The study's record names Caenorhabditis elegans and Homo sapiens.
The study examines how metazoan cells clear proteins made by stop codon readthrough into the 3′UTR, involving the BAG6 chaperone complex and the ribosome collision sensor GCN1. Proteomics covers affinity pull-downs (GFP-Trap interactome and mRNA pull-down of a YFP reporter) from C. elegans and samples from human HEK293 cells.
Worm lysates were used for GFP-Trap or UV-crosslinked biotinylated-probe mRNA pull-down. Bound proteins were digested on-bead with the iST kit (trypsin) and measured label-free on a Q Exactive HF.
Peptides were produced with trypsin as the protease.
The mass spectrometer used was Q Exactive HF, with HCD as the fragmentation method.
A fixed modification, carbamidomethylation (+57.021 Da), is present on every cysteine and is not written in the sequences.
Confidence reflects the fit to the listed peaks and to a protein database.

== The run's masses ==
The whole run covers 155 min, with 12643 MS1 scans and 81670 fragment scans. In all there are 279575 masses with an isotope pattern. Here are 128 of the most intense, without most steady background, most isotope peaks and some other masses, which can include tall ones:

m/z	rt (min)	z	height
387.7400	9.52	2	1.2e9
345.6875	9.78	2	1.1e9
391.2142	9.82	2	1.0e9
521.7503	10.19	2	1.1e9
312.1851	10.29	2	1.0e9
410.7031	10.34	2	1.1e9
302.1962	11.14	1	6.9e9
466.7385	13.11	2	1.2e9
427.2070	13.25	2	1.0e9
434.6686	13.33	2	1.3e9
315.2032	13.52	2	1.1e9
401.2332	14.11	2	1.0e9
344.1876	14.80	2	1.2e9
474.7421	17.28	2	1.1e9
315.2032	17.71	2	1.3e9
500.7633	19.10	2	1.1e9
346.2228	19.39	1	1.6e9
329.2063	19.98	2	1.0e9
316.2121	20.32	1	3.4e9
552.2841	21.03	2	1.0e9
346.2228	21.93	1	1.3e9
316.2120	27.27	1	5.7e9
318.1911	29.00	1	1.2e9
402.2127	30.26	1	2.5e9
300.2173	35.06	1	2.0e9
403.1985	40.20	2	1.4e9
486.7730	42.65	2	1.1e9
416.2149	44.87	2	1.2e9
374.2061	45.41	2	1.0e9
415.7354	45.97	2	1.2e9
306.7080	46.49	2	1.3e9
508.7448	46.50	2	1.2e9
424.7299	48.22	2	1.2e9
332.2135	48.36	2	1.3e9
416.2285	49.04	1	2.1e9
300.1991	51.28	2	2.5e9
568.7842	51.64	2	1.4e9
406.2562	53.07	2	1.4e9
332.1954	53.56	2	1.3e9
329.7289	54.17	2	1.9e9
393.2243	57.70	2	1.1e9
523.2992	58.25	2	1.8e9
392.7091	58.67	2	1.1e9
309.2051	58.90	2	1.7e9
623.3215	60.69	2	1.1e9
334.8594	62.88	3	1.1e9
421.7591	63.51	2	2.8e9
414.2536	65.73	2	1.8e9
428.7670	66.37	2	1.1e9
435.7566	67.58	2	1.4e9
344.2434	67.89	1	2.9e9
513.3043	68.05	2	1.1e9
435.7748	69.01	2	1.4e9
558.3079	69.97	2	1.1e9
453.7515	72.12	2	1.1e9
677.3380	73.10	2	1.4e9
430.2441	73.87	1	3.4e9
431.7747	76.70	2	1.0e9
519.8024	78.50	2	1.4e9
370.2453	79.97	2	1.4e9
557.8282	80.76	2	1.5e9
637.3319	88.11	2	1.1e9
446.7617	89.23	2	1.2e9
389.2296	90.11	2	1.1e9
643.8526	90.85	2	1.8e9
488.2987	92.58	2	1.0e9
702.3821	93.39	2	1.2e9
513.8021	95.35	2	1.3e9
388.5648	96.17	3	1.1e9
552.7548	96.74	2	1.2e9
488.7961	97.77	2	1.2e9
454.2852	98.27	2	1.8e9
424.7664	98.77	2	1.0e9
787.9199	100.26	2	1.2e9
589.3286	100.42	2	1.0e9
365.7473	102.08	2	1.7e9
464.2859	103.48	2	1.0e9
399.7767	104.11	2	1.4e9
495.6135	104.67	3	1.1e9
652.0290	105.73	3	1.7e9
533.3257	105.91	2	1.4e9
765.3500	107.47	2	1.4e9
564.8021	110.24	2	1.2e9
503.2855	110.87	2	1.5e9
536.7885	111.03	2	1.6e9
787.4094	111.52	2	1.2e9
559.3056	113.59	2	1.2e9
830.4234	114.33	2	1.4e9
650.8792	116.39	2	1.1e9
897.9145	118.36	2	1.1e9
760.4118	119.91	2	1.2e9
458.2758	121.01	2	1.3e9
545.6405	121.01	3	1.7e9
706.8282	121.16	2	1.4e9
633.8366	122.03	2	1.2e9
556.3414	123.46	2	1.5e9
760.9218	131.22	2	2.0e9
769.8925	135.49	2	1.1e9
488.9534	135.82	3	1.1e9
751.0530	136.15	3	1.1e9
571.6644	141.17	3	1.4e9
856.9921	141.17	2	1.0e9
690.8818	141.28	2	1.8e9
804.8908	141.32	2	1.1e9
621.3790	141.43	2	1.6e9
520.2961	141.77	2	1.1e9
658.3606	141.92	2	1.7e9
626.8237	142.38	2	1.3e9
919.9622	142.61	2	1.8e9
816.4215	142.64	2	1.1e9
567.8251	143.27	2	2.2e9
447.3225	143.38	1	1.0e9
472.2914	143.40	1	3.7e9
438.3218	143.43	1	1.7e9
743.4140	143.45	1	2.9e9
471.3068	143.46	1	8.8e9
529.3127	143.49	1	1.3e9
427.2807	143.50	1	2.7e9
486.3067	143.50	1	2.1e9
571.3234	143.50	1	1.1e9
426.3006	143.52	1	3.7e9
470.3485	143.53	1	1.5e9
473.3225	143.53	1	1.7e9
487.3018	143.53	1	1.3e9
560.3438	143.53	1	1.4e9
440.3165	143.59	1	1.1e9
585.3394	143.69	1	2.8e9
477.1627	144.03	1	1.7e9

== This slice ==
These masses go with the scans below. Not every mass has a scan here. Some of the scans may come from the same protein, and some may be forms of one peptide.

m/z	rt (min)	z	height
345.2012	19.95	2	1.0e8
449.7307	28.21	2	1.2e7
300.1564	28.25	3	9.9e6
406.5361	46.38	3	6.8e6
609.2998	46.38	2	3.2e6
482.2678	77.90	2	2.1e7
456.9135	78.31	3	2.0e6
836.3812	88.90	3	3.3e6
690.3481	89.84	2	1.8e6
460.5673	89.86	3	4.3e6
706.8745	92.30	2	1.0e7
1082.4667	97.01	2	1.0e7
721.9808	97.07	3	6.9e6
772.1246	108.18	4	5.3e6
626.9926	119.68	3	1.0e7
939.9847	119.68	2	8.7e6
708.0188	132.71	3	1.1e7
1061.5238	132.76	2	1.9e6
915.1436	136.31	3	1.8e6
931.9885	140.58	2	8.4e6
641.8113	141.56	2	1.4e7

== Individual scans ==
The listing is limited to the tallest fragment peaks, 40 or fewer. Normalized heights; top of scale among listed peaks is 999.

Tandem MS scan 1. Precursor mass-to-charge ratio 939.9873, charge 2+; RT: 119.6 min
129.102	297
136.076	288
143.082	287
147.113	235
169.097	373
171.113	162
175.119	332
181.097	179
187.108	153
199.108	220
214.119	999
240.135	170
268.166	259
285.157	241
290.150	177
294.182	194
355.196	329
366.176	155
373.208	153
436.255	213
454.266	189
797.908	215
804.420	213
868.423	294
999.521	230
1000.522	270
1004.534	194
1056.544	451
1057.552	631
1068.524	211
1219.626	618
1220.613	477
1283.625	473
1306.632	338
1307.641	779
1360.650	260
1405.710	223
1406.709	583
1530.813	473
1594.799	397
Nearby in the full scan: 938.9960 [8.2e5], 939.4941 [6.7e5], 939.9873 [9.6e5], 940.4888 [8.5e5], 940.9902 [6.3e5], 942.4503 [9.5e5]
Ion assignments:
- b2, 143.082
- y1, 175.119
- b3, 214.119
- int. AAP, 240.135
- b4, 285.157
- y15(2+), 797.908
- y8-CH4SO, 804.420
- y8, 868.423
- y10-CH4SO, 1004.534
- y12-CH4SO, 1219.626
- y12, 1283.625
- y15-CH4SO, 1530.813
- y15, 1594.799
Candidates, best first:
1. AAAAPTISQSISTLTSGM(+15.99)R: 0.90
Protein: Sigma non-opioid intracellular receptor 1 (CELE_W08F4.3, O02109)
Probable co-eluting peptide: ATLSVVSYGPQEVSNGLR, charge 2, m/z 938.99; its peaks: b4 373.208, y9 999.521, y10 1056.544, y12 1306.632, y13 1405.710

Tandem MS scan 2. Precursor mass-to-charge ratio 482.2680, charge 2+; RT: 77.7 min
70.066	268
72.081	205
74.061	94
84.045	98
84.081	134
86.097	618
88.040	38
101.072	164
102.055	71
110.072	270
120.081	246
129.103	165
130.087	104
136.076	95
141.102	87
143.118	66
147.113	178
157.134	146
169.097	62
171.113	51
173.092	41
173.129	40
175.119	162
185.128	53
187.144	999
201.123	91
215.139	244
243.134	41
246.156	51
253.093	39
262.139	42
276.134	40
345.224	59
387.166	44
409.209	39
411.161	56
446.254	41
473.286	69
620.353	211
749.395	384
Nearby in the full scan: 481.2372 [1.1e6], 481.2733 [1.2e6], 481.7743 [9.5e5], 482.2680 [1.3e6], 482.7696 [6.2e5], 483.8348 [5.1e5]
Ion assignments:
- immonium V, 72.081
- a1, 74.061
- immonium E-H2O, 84.045
- immonium L/I, 86.097
- immonium Q, 101.072
- immonium E, 102.055
- immonium F, 120.081
- int. VA-CO, 143.118
- int. VA, 171.113
- y1, 175.119
- a2, 187.144
- b2, 215.139
- int. LE, 243.134
- y2, 246.156
- int. FQ, 276.134
- y3, 345.224
- y4, 473.286
- y5, 620.353
- y6, 749.395
Candidates, best first:
1. TLEFQVAR: 0.99
Protein: Phenylalanine--tRNA ligase beta subunit (fars-3, Q19713)

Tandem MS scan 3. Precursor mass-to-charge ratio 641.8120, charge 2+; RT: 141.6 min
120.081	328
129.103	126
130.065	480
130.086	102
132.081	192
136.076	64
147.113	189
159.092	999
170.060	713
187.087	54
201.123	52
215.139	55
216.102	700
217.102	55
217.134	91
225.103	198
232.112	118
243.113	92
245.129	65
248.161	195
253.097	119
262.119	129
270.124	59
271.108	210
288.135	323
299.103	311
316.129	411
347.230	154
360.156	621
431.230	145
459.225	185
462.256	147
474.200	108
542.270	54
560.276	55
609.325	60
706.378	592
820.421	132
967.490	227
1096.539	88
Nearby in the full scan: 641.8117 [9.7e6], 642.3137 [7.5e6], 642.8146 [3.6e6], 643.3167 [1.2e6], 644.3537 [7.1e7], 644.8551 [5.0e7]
Ion assignments:
- immonium F, 120.081
- y1-H2O, 129.103
- y1-NH3, 130.086
- y1, 147.113
- immonium W, 159.092
- int. VT, 201.123
- int. PF-CO, 217.134
- int. PF, 245.129
- y2, 248.161
- int. FN, 262.119
- a2, 288.135
- b2, 316.129
- y3, 347.230
- int. PFD, 360.156
- int. PFDV, 459.225
- y4, 462.256
- int. NPFD, 474.200
- int. PFDVT, 560.276
- y5, 609.325
- y6, 706.378
- y7, 820.421
- y8, 967.490
- y9, 1096.539
Candidates, best first:
1. WEFNPFDVTK: 0.99
Protein: Peroxisomal catalase 1 (ctl-2, Q27487) (or a close relative)

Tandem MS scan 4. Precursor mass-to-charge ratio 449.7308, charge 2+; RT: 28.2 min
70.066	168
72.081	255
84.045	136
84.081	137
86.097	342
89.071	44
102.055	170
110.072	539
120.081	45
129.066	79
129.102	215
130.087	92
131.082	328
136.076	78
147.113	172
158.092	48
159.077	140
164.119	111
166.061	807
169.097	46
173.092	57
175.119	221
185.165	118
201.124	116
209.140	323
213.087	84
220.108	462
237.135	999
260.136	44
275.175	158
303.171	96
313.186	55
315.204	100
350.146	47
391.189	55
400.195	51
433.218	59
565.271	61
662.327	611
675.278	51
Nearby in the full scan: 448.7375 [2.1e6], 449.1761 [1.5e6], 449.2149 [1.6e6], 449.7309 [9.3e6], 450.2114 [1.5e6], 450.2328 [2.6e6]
Ion assignments:
- immonium P, 70.066
- immonium V, 72.081
- immonium H, 110.072
- immonium F, 120.081
- int. GA, 129.066
- y1-NH3, 158.092
- y1, 175.119
- a2, 209.140
- int. PD, 213.087
- b2, 237.135
- int. HPD, 350.146
- y7-H2O(2+), 391.189
- y7(2+), 400.195
- y4-NH3, 433.218
- y5, 565.271
- y6, 662.327
Candidates, best first:
1. VHPDFGAR: 0.98
Protein: Peroxisomal catalase 1 (ctl-2, Q27487)

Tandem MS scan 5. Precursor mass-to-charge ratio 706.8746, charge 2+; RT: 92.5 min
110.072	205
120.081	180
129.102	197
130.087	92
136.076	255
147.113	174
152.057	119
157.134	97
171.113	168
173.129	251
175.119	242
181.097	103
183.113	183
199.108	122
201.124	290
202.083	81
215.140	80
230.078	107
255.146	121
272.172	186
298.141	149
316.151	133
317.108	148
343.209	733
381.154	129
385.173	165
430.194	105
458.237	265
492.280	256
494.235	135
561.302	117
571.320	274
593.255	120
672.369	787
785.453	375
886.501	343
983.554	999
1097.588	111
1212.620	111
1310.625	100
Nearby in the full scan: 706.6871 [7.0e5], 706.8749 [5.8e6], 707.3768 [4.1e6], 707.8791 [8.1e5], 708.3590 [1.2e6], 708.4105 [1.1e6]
Ion assignments:
- int. PT-CO, 171.113
- a2, 173.129
- y1, 175.119
- int. PT-H2O, 181.097
- b2-H2O, 183.113
- int. PT, 199.108
- b2, 201.124
- int. DN-CO, 202.083
- int. TL, 215.140
- int. DN, 230.078
- y2-NH3, 255.146
- y2, 272.172
- b3-H2O, 298.141
- b3, 316.151
- int. SDN, 317.108
- y3, 343.209
- b4, 430.194
- y4, 458.237
- y9(2+), 492.280
- y5, 571.320
- y6, 672.369
- y7, 785.453
- y8, 886.501
- y9, 983.554
- y10, 1097.588
- y11, 1212.620
Candidates, best first:
1. LSDNPTLTIDAPR: 0.99
Protein: CCR4-NOT transcription complex subunit 9 (ntl-9, Q18224)

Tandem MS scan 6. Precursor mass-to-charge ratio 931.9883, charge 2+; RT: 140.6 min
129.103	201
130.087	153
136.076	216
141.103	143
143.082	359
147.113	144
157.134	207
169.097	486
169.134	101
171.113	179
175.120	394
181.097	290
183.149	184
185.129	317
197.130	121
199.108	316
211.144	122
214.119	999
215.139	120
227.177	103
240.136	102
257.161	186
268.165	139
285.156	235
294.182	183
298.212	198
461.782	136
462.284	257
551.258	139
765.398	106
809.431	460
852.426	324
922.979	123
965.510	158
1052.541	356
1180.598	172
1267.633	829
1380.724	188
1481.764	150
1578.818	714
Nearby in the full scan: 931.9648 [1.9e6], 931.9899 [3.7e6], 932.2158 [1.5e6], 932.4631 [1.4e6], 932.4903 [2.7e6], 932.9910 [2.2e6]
Relative to scan 1, this peptide measures about 16.00 Da lighter. The peaks in common include that scan's b2, b3, b4 and y1. Moved by the same mass: that scan's y8 to 852.426, y12 to 1267.633, y15 to 1578.818.
Ion assignments:
- int. AP-CO, 141.103
- b2, 143.082
- int. AP, 169.097
- int. PT-CO, 171.113
- y1, 175.120
- int. PT-H2O, 181.097
- int. TI-H2O, 197.130
- int. PT, 199.108
- b3, 214.119
- int. TI, 215.139
- int. AAP, 240.136
- a4, 257.161
- b4, 285.156
- y5, 551.258
- y7, 765.398
- y8, 852.426
- parent-H2O(2+), 922.979
- y9, 965.510
- y10, 1052.541
- y11, 1180.598
- y12, 1267.633
- y13, 1380.724
- y14, 1481.764
- y15, 1578.818
Candidates, best first:
1. AAAAPTISQSISTLTSGMR: 0.99
Protein: Sigma non-opioid intracellular receptor 1 (CELE_W08F4.3, O02109)

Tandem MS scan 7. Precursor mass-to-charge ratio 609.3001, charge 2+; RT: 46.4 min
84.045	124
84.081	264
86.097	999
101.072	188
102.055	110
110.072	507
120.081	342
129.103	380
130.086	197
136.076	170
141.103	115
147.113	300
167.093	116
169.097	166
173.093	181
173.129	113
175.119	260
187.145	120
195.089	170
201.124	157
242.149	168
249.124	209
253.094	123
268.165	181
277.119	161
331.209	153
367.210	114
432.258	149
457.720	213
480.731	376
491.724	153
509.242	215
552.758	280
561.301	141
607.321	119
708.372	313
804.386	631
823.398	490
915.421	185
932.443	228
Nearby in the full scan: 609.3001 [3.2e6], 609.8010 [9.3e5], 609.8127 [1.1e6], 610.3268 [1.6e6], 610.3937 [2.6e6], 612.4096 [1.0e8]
Ion assignments:
- immonium E-H2O, 84.045
- immonium L/I, 86.097
- immonium E, 102.055
- immonium H, 110.072
- immonium F, 120.081
- int. GH-CO, 167.093
- a2, 173.129
- y1, 175.119
- int. GH, 195.089
- b2, 201.124
- int. TF, 249.124
- int. HD, 253.094
- int. FE, 277.119
- y3, 331.209
- y8(2+), 480.731
- y9(2+), 509.242
- y10(2+), 552.758
- y5, 607.321
- y6, 708.372
- y7, 823.398
Candidates, best first:
1. LSGHDTFEVGR: 0.99
Protein: Prolyl 4-hydroxylase subunit alpha-2 (phy-2, Q20065)
Probable co-eluting peptide: ATIQGADESGLR, charge 2, m/z 609.31; its peaks: b2 173.093, y4 432.258, y5 561.301, y8 804.386, y9 932.443

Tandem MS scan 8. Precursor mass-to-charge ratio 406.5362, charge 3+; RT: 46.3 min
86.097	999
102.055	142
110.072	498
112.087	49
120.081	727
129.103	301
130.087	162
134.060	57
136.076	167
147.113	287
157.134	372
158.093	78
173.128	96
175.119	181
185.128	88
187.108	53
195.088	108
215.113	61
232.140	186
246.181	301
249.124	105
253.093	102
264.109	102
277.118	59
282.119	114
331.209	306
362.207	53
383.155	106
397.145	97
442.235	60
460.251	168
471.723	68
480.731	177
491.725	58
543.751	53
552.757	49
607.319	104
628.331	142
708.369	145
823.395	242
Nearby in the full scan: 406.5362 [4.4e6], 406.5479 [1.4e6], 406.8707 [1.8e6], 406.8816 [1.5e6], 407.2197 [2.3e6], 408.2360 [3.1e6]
The same neutral mass as scan 7, in a different charge state and at about the same time. Recurring here: that scan's y1, y3, y5, y6, y7, y8(2+) and y10(2+).
Ion assignments:
- immonium L/I, 86.097
- immonium E, 102.055
- immonium H, 110.072
- immonium R-NH3, 112.087
- immonium F, 120.081
- y1-NH3, 158.093
- a2, 173.128
- y1, 175.119
- int. GH, 195.088
- y2-NH3, 215.113
- y2, 232.140
- int. TF, 249.124
- int. HD, 253.093
- int. SGH-H2O, 264.109
- int. FE, 277.118
- int. SGH, 282.119
- y3, 331.209
- int. SGHD, 397.145
- y4, 460.251
- y8-H2O(2+), 471.723
- y8(2+), 480.731
- y10-H2O(2+), 543.751
- y10(2+), 552.757
- y5, 607.319
- y6, 708.369
- y7, 823.395
Candidates, best first:
1. LSGHDTFEVGR: 0.99
Protein: Prolyl 4-hydroxylase subunit alpha-2 (phy-2, Q20065)

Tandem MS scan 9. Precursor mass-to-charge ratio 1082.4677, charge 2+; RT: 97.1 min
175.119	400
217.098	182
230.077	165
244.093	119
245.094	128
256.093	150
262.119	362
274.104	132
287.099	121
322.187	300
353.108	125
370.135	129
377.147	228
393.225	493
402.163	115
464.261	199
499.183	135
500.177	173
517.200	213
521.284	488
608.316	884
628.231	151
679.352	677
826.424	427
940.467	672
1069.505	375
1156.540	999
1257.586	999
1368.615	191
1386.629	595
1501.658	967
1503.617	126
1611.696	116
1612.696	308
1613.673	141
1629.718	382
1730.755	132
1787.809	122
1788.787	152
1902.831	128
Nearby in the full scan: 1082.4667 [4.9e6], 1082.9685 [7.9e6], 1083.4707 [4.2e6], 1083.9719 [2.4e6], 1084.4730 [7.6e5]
Ion assignments:
- y1, 175.119
- int. ND, 230.077
- int. QD, 244.093
- b2-NH3, 245.094
- int. DGT-H2O, 256.093
- b2, 262.119
- int. DGT, 274.104
- int. NDG, 287.099
- y2, 322.187
- b3, 377.147
- y3, 393.225
- int. DGTQ, 402.163
- y4, 464.261
- b5-H2O, 517.200
- y5, 521.284
- y6, 608.316
- y7, 679.352
- y8, 826.424
- y9, 940.467
- y10, 1069.505
- y11, 1156.540
- y12, 1257.586
- y13-H2O, 1368.615
- y13, 1386.629
- y14, 1501.658
- y15-H2O, 1611.696
- y15-NH3, 1612.696
- y15, 1629.718
- y16, 1730.755
Candidates, best first:
1. FNDGTQDETSENFASGAAFR: 0.99
Protein: Sigma non-opioid intracellular receptor 1 (CELE_W08F4.3, O02109)

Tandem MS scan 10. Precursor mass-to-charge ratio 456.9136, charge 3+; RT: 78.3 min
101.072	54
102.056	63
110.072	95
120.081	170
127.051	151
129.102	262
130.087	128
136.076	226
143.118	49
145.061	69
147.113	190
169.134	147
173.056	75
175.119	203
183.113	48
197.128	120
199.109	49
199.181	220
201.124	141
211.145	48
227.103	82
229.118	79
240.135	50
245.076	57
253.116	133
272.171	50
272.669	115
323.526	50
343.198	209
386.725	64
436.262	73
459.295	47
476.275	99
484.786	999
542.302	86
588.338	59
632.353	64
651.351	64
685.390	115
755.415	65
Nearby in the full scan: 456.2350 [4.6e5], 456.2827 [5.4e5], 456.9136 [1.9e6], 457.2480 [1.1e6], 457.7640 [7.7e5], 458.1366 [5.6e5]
Ion assignments:
- a2, 145.061
- b2, 173.056
- y1, 175.119
- y4(2+), 272.669
- y6(2+), 386.725
- y7(2+), 436.262
- y8-NH3(2+), 476.275
- y8(2+), 484.786
- y9(2+), 542.302
- y6-NH3, 755.415
Candidates, best first:
1. GDLDPVIDRVNR: 0.99
Protein: Prolyl 4-hydroxylase subunit alpha-2 (phy-2, Q20065)

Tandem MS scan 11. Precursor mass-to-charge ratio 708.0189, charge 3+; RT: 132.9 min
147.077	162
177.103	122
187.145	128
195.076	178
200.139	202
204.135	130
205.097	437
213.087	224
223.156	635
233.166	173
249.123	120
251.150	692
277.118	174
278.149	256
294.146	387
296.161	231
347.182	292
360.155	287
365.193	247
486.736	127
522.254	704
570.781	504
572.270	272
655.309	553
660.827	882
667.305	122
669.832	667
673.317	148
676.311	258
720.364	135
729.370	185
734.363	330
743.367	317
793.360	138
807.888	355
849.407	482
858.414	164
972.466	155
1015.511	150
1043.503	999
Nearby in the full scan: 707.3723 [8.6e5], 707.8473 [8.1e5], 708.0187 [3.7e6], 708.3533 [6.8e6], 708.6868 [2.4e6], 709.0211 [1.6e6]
Ion assignments:
- y2, 147.077
- int. FG-CO, 177.103
- int. FG, 205.097
- a2, 223.156
- int. TF, 249.123
- b2, 251.150
- int. FE, 277.118
- int. PPT-H2O, 278.149
- y3, 294.146
- int. PPT, 296.161
- b3-H2O, 347.182
- b3, 365.193
- b9(2+), 486.736
- b10(2+), 522.254
- b11(2+), 570.781
- int. PPTFE, 572.270
- b13-H2O(2+), 660.827
- b13(2+), 669.832
- int. PPTFET, 673.317
- b14-H2O(2+), 734.363
- b14(2+), 743.367
- b15(2+), 807.888
- b16-H2O(2+), 849.407
- b9, 972.466
- a10, 1015.511
- b10, 1043.503
Candidates, best first:
1. HINPTGHTNAPPTFETLFGA: 0.99
Protein: Cuticle collagen 19 (col-19, P18835)

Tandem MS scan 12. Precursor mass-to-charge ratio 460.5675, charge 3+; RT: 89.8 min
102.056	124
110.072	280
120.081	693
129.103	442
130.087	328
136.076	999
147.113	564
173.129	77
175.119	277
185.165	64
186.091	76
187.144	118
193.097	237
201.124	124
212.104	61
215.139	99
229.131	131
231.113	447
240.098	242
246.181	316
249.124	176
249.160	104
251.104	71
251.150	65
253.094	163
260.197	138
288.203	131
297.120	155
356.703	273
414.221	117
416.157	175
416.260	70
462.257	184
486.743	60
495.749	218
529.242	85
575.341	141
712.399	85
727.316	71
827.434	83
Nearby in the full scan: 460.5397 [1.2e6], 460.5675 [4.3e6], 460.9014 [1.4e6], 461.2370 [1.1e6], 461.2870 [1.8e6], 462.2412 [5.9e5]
Ion assignments:
- a1, 102.056
- immonium H, 110.072
- immonium F, 120.081
- y1-H2O, 129.103
- y1-NH3, 130.087
- immonium Y, 136.076
- y1, 147.113
- int. IS-CO, 173.129
- int. IS, 201.124
- y2, 246.181
- a2, 249.124
- int. HI, 251.150
- int. DH, 253.094
- y6(2+), 356.703
- y7(2+), 414.221
- int. YDH, 416.157
- y4, 462.257
- y8-H2O(2+), 486.743
- y8(2+), 495.749
- int. IYDH, 529.242
- y5, 575.341
- y6, 712.399
- y7, 827.434
Candidates, best first:
1. EFIYDHISEVK: 0.99
Protein: 3-hydroxyanthranilate 3,4-dioxygenase (haao-1, Q19341)

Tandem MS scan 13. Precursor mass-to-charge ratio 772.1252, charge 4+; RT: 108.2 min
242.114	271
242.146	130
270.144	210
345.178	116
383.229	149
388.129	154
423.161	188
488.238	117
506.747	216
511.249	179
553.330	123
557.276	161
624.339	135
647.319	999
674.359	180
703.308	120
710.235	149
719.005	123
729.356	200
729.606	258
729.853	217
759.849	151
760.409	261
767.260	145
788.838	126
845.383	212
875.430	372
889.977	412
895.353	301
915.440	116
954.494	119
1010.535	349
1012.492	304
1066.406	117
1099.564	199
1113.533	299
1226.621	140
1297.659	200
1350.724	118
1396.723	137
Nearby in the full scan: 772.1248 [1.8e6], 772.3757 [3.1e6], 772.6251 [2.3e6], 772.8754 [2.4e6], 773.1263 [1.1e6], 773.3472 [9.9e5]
Ion assignments:
- int. P(+15.99)GA, 242.114
- int. P(+15.99)GV, 270.144
- int. P(+15.99)GVI, 383.229
- int. P(+15.99)GGC, 388.129
- int. P(+15.99)GHD, 423.161
- y9(2+), 506.747
- int. P(+15.99)GAP(+15.99)GV, 511.249
- y10(2+), 557.276
- y6, 647.319
- y29(4+), 729.356
- y29(4+) 13C, 729.606
- y29(4+) 13C2, 729.853
- y7, 760.409
- b17(2+), 788.838
- b18(2+), 845.383
- y8, 875.430
- y17(2+), 889.977
- y27(3+), 915.440
- y20(2+), 1010.535
- y9, 1012.492
- b11, 1066.406
- y10, 1113.533
- y11, 1226.621
- y12, 1297.659
- y13, 1396.723
Candidates, best first:
1. GNP(+15.99)GHDGDDGKP(+15.99)GAP(+15.99)GVIVAITHDIP(+15.99)GGCIK: 0.35
2. anything else: 0.65
Protein: Cuticle collagen 19 (col-19, P18835), if the peptide is right

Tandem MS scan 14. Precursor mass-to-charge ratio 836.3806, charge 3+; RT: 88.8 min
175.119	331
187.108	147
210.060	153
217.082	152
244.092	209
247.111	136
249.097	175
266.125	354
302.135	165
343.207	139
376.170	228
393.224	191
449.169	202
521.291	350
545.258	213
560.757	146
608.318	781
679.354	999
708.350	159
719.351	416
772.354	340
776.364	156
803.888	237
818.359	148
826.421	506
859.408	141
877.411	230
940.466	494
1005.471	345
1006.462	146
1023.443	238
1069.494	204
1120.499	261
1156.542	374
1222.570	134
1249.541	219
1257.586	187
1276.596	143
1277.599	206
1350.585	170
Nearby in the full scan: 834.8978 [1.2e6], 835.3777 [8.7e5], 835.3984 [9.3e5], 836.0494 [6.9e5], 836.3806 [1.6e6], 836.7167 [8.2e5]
Ion assignments:
- y1, 175.119
- b2, 187.108
- int. SE, 217.082
- int. QD, 244.092
- b3, 343.207
- y3, 393.224
- y5, 521.291
- b10(2+), 560.757
- y6, 608.318
- y7, 679.354
- b6, 719.351
- b7, 776.364
- y8, 826.421
- b8-H2O, 859.408
- b8, 877.411
- y9, 940.466
- b9, 1005.471
- y10, 1069.494
- b10, 1120.499
- y11, 1156.542
- b11, 1249.541
- y12, 1257.586
- b12, 1350.585
Candidates, best first:
1. VSRFNDGTQDETSENFASGAAFR isolated at M+1: 0.99
Protein: Sigma non-opioid intracellular receptor 1 (CELE_W08F4.3, O02109)

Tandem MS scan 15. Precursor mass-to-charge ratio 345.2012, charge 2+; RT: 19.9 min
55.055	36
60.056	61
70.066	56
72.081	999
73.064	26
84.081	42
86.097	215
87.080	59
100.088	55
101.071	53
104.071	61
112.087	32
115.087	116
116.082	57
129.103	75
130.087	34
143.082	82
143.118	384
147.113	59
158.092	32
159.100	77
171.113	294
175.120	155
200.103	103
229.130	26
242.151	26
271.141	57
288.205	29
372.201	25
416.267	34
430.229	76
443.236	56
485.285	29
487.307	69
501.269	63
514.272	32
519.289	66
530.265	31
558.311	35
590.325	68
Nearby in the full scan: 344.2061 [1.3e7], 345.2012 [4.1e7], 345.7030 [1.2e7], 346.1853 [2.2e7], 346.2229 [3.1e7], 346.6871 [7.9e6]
Ion assignments: none made
Candidates, best first: unknown

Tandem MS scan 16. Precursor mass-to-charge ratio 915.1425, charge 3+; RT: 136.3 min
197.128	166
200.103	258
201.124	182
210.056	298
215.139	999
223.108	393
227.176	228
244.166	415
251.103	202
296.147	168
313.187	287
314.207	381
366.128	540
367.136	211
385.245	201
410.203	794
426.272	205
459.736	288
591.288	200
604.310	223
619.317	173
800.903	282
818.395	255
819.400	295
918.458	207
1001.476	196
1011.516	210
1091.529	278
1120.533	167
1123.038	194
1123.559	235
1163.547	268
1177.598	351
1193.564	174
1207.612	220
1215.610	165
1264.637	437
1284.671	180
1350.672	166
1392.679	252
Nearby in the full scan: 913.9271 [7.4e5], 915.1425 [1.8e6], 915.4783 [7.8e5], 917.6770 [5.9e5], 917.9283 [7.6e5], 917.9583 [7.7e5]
Ion assignments:
- b2-H2O, 197.128
- b2, 215.139
- y2, 244.166
- b3, 314.207
- b4, 385.245
- y10(2+), 604.310
- b12(2+), 619.317
- y20(2+), 1123.038
- y10, 1207.612
- y11, 1264.637
- y12, 1392.679
Candidates, best first:
1. TLVAIGTHDLDTIQGPFEYRAEAPK isolated at M+1: 0.85
2. TLVAIGTHDLDTIQ(+0.98)GPFEYRAEAPK: 0.05
Protein: Phenylalanine--tRNA ligase beta subunit (fars-3, Q19713)

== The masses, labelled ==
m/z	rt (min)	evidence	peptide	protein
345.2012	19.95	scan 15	unassigned	-
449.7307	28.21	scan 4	VHPDFGAR	ctl-2
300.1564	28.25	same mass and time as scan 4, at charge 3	VHPDFGAR	ctl-2
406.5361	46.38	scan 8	LSGHDTFEVGR	phy-2
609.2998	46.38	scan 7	LSGHDTFEVGR	phy-2
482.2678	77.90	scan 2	TLEFQVAR	fars-3
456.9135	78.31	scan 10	GDLDPVIDRVNR	phy-2
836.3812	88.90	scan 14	VSRFNDGTQDETSENFASGAAFR isolated at M+1	Sigma non-opioid intracellular receptor 1 (O02109)
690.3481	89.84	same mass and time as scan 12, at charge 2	EFIYDHISEVK	haao-1
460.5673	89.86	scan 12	EFIYDHISEVK	haao-1
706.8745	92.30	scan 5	LSDNPTLTIDAPR	ntl-9
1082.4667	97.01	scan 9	FNDGTQDETSENFASGAAFR	Sigma non-opioid intracellular receptor 1 (O02109)
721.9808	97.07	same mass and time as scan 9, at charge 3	FNDGTQDETSENFASGAAFR	Sigma non-opioid intracellular receptor 1 (O02109)
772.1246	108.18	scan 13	GNP(+15.99)GHDGDDGKP(+15.99)GAP(+15.99)GVIVAITHDIP(+15.99)GGCIK (only a guess)	col-19, if the peptide is right
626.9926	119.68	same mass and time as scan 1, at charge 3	AAAAPTISQSISTLTSGM(+15.99)R	Sigma non-opioid intracellular receptor 1 (O02109)
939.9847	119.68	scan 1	AAAAPTISQSISTLTSGM(+15.99)R	Sigma non-opioid intracellular receptor 1 (O02109)
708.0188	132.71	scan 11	HINPTGHTNAPPTFETLFGA	col-19
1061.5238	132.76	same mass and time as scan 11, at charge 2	HINPTGHTNAPPTFETLFGA	col-19
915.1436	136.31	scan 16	TLVAIGTHDLDTIQGPFEYRAEAPK isolated at M+1	fars-3
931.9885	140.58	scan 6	AAAAPTISQSISTLTSGMR	Sigma non-opioid intracellular receptor 1 (O02109)
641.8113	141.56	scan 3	WEFNPFDVTK	ctl-2 (or a close relative)

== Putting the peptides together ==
- Scans 1, 6, 9 and 14: 3 peptides of Sigma non-opioid intracellular receptor 1 (CELE_W08F4.3, O02109). These scans cover residues 44-62 and 127-149 of its 228 residues.
- Scans 2 and 16: 2 peptides of Phenylalanine--tRNA ligase beta subunit (fars-3, Q19713). These scans cover residues 156-180 and 445-452 of its 591 residues.
- Scans 3 and 4: 2 peptides of Peroxisomal catalase 1 (ctl-2, Q27487). These scans cover residues 288-297 and 480-487 of its 500 residues. 1 of the peptides could also come from a close relative.
- Scans 7, 8 and 10: 2 peptides of Prolyl 4-hydroxylase subunit alpha-2 (phy-2, Q20065). These scans cover residues 163-173 and 378-389 of its 539 residues.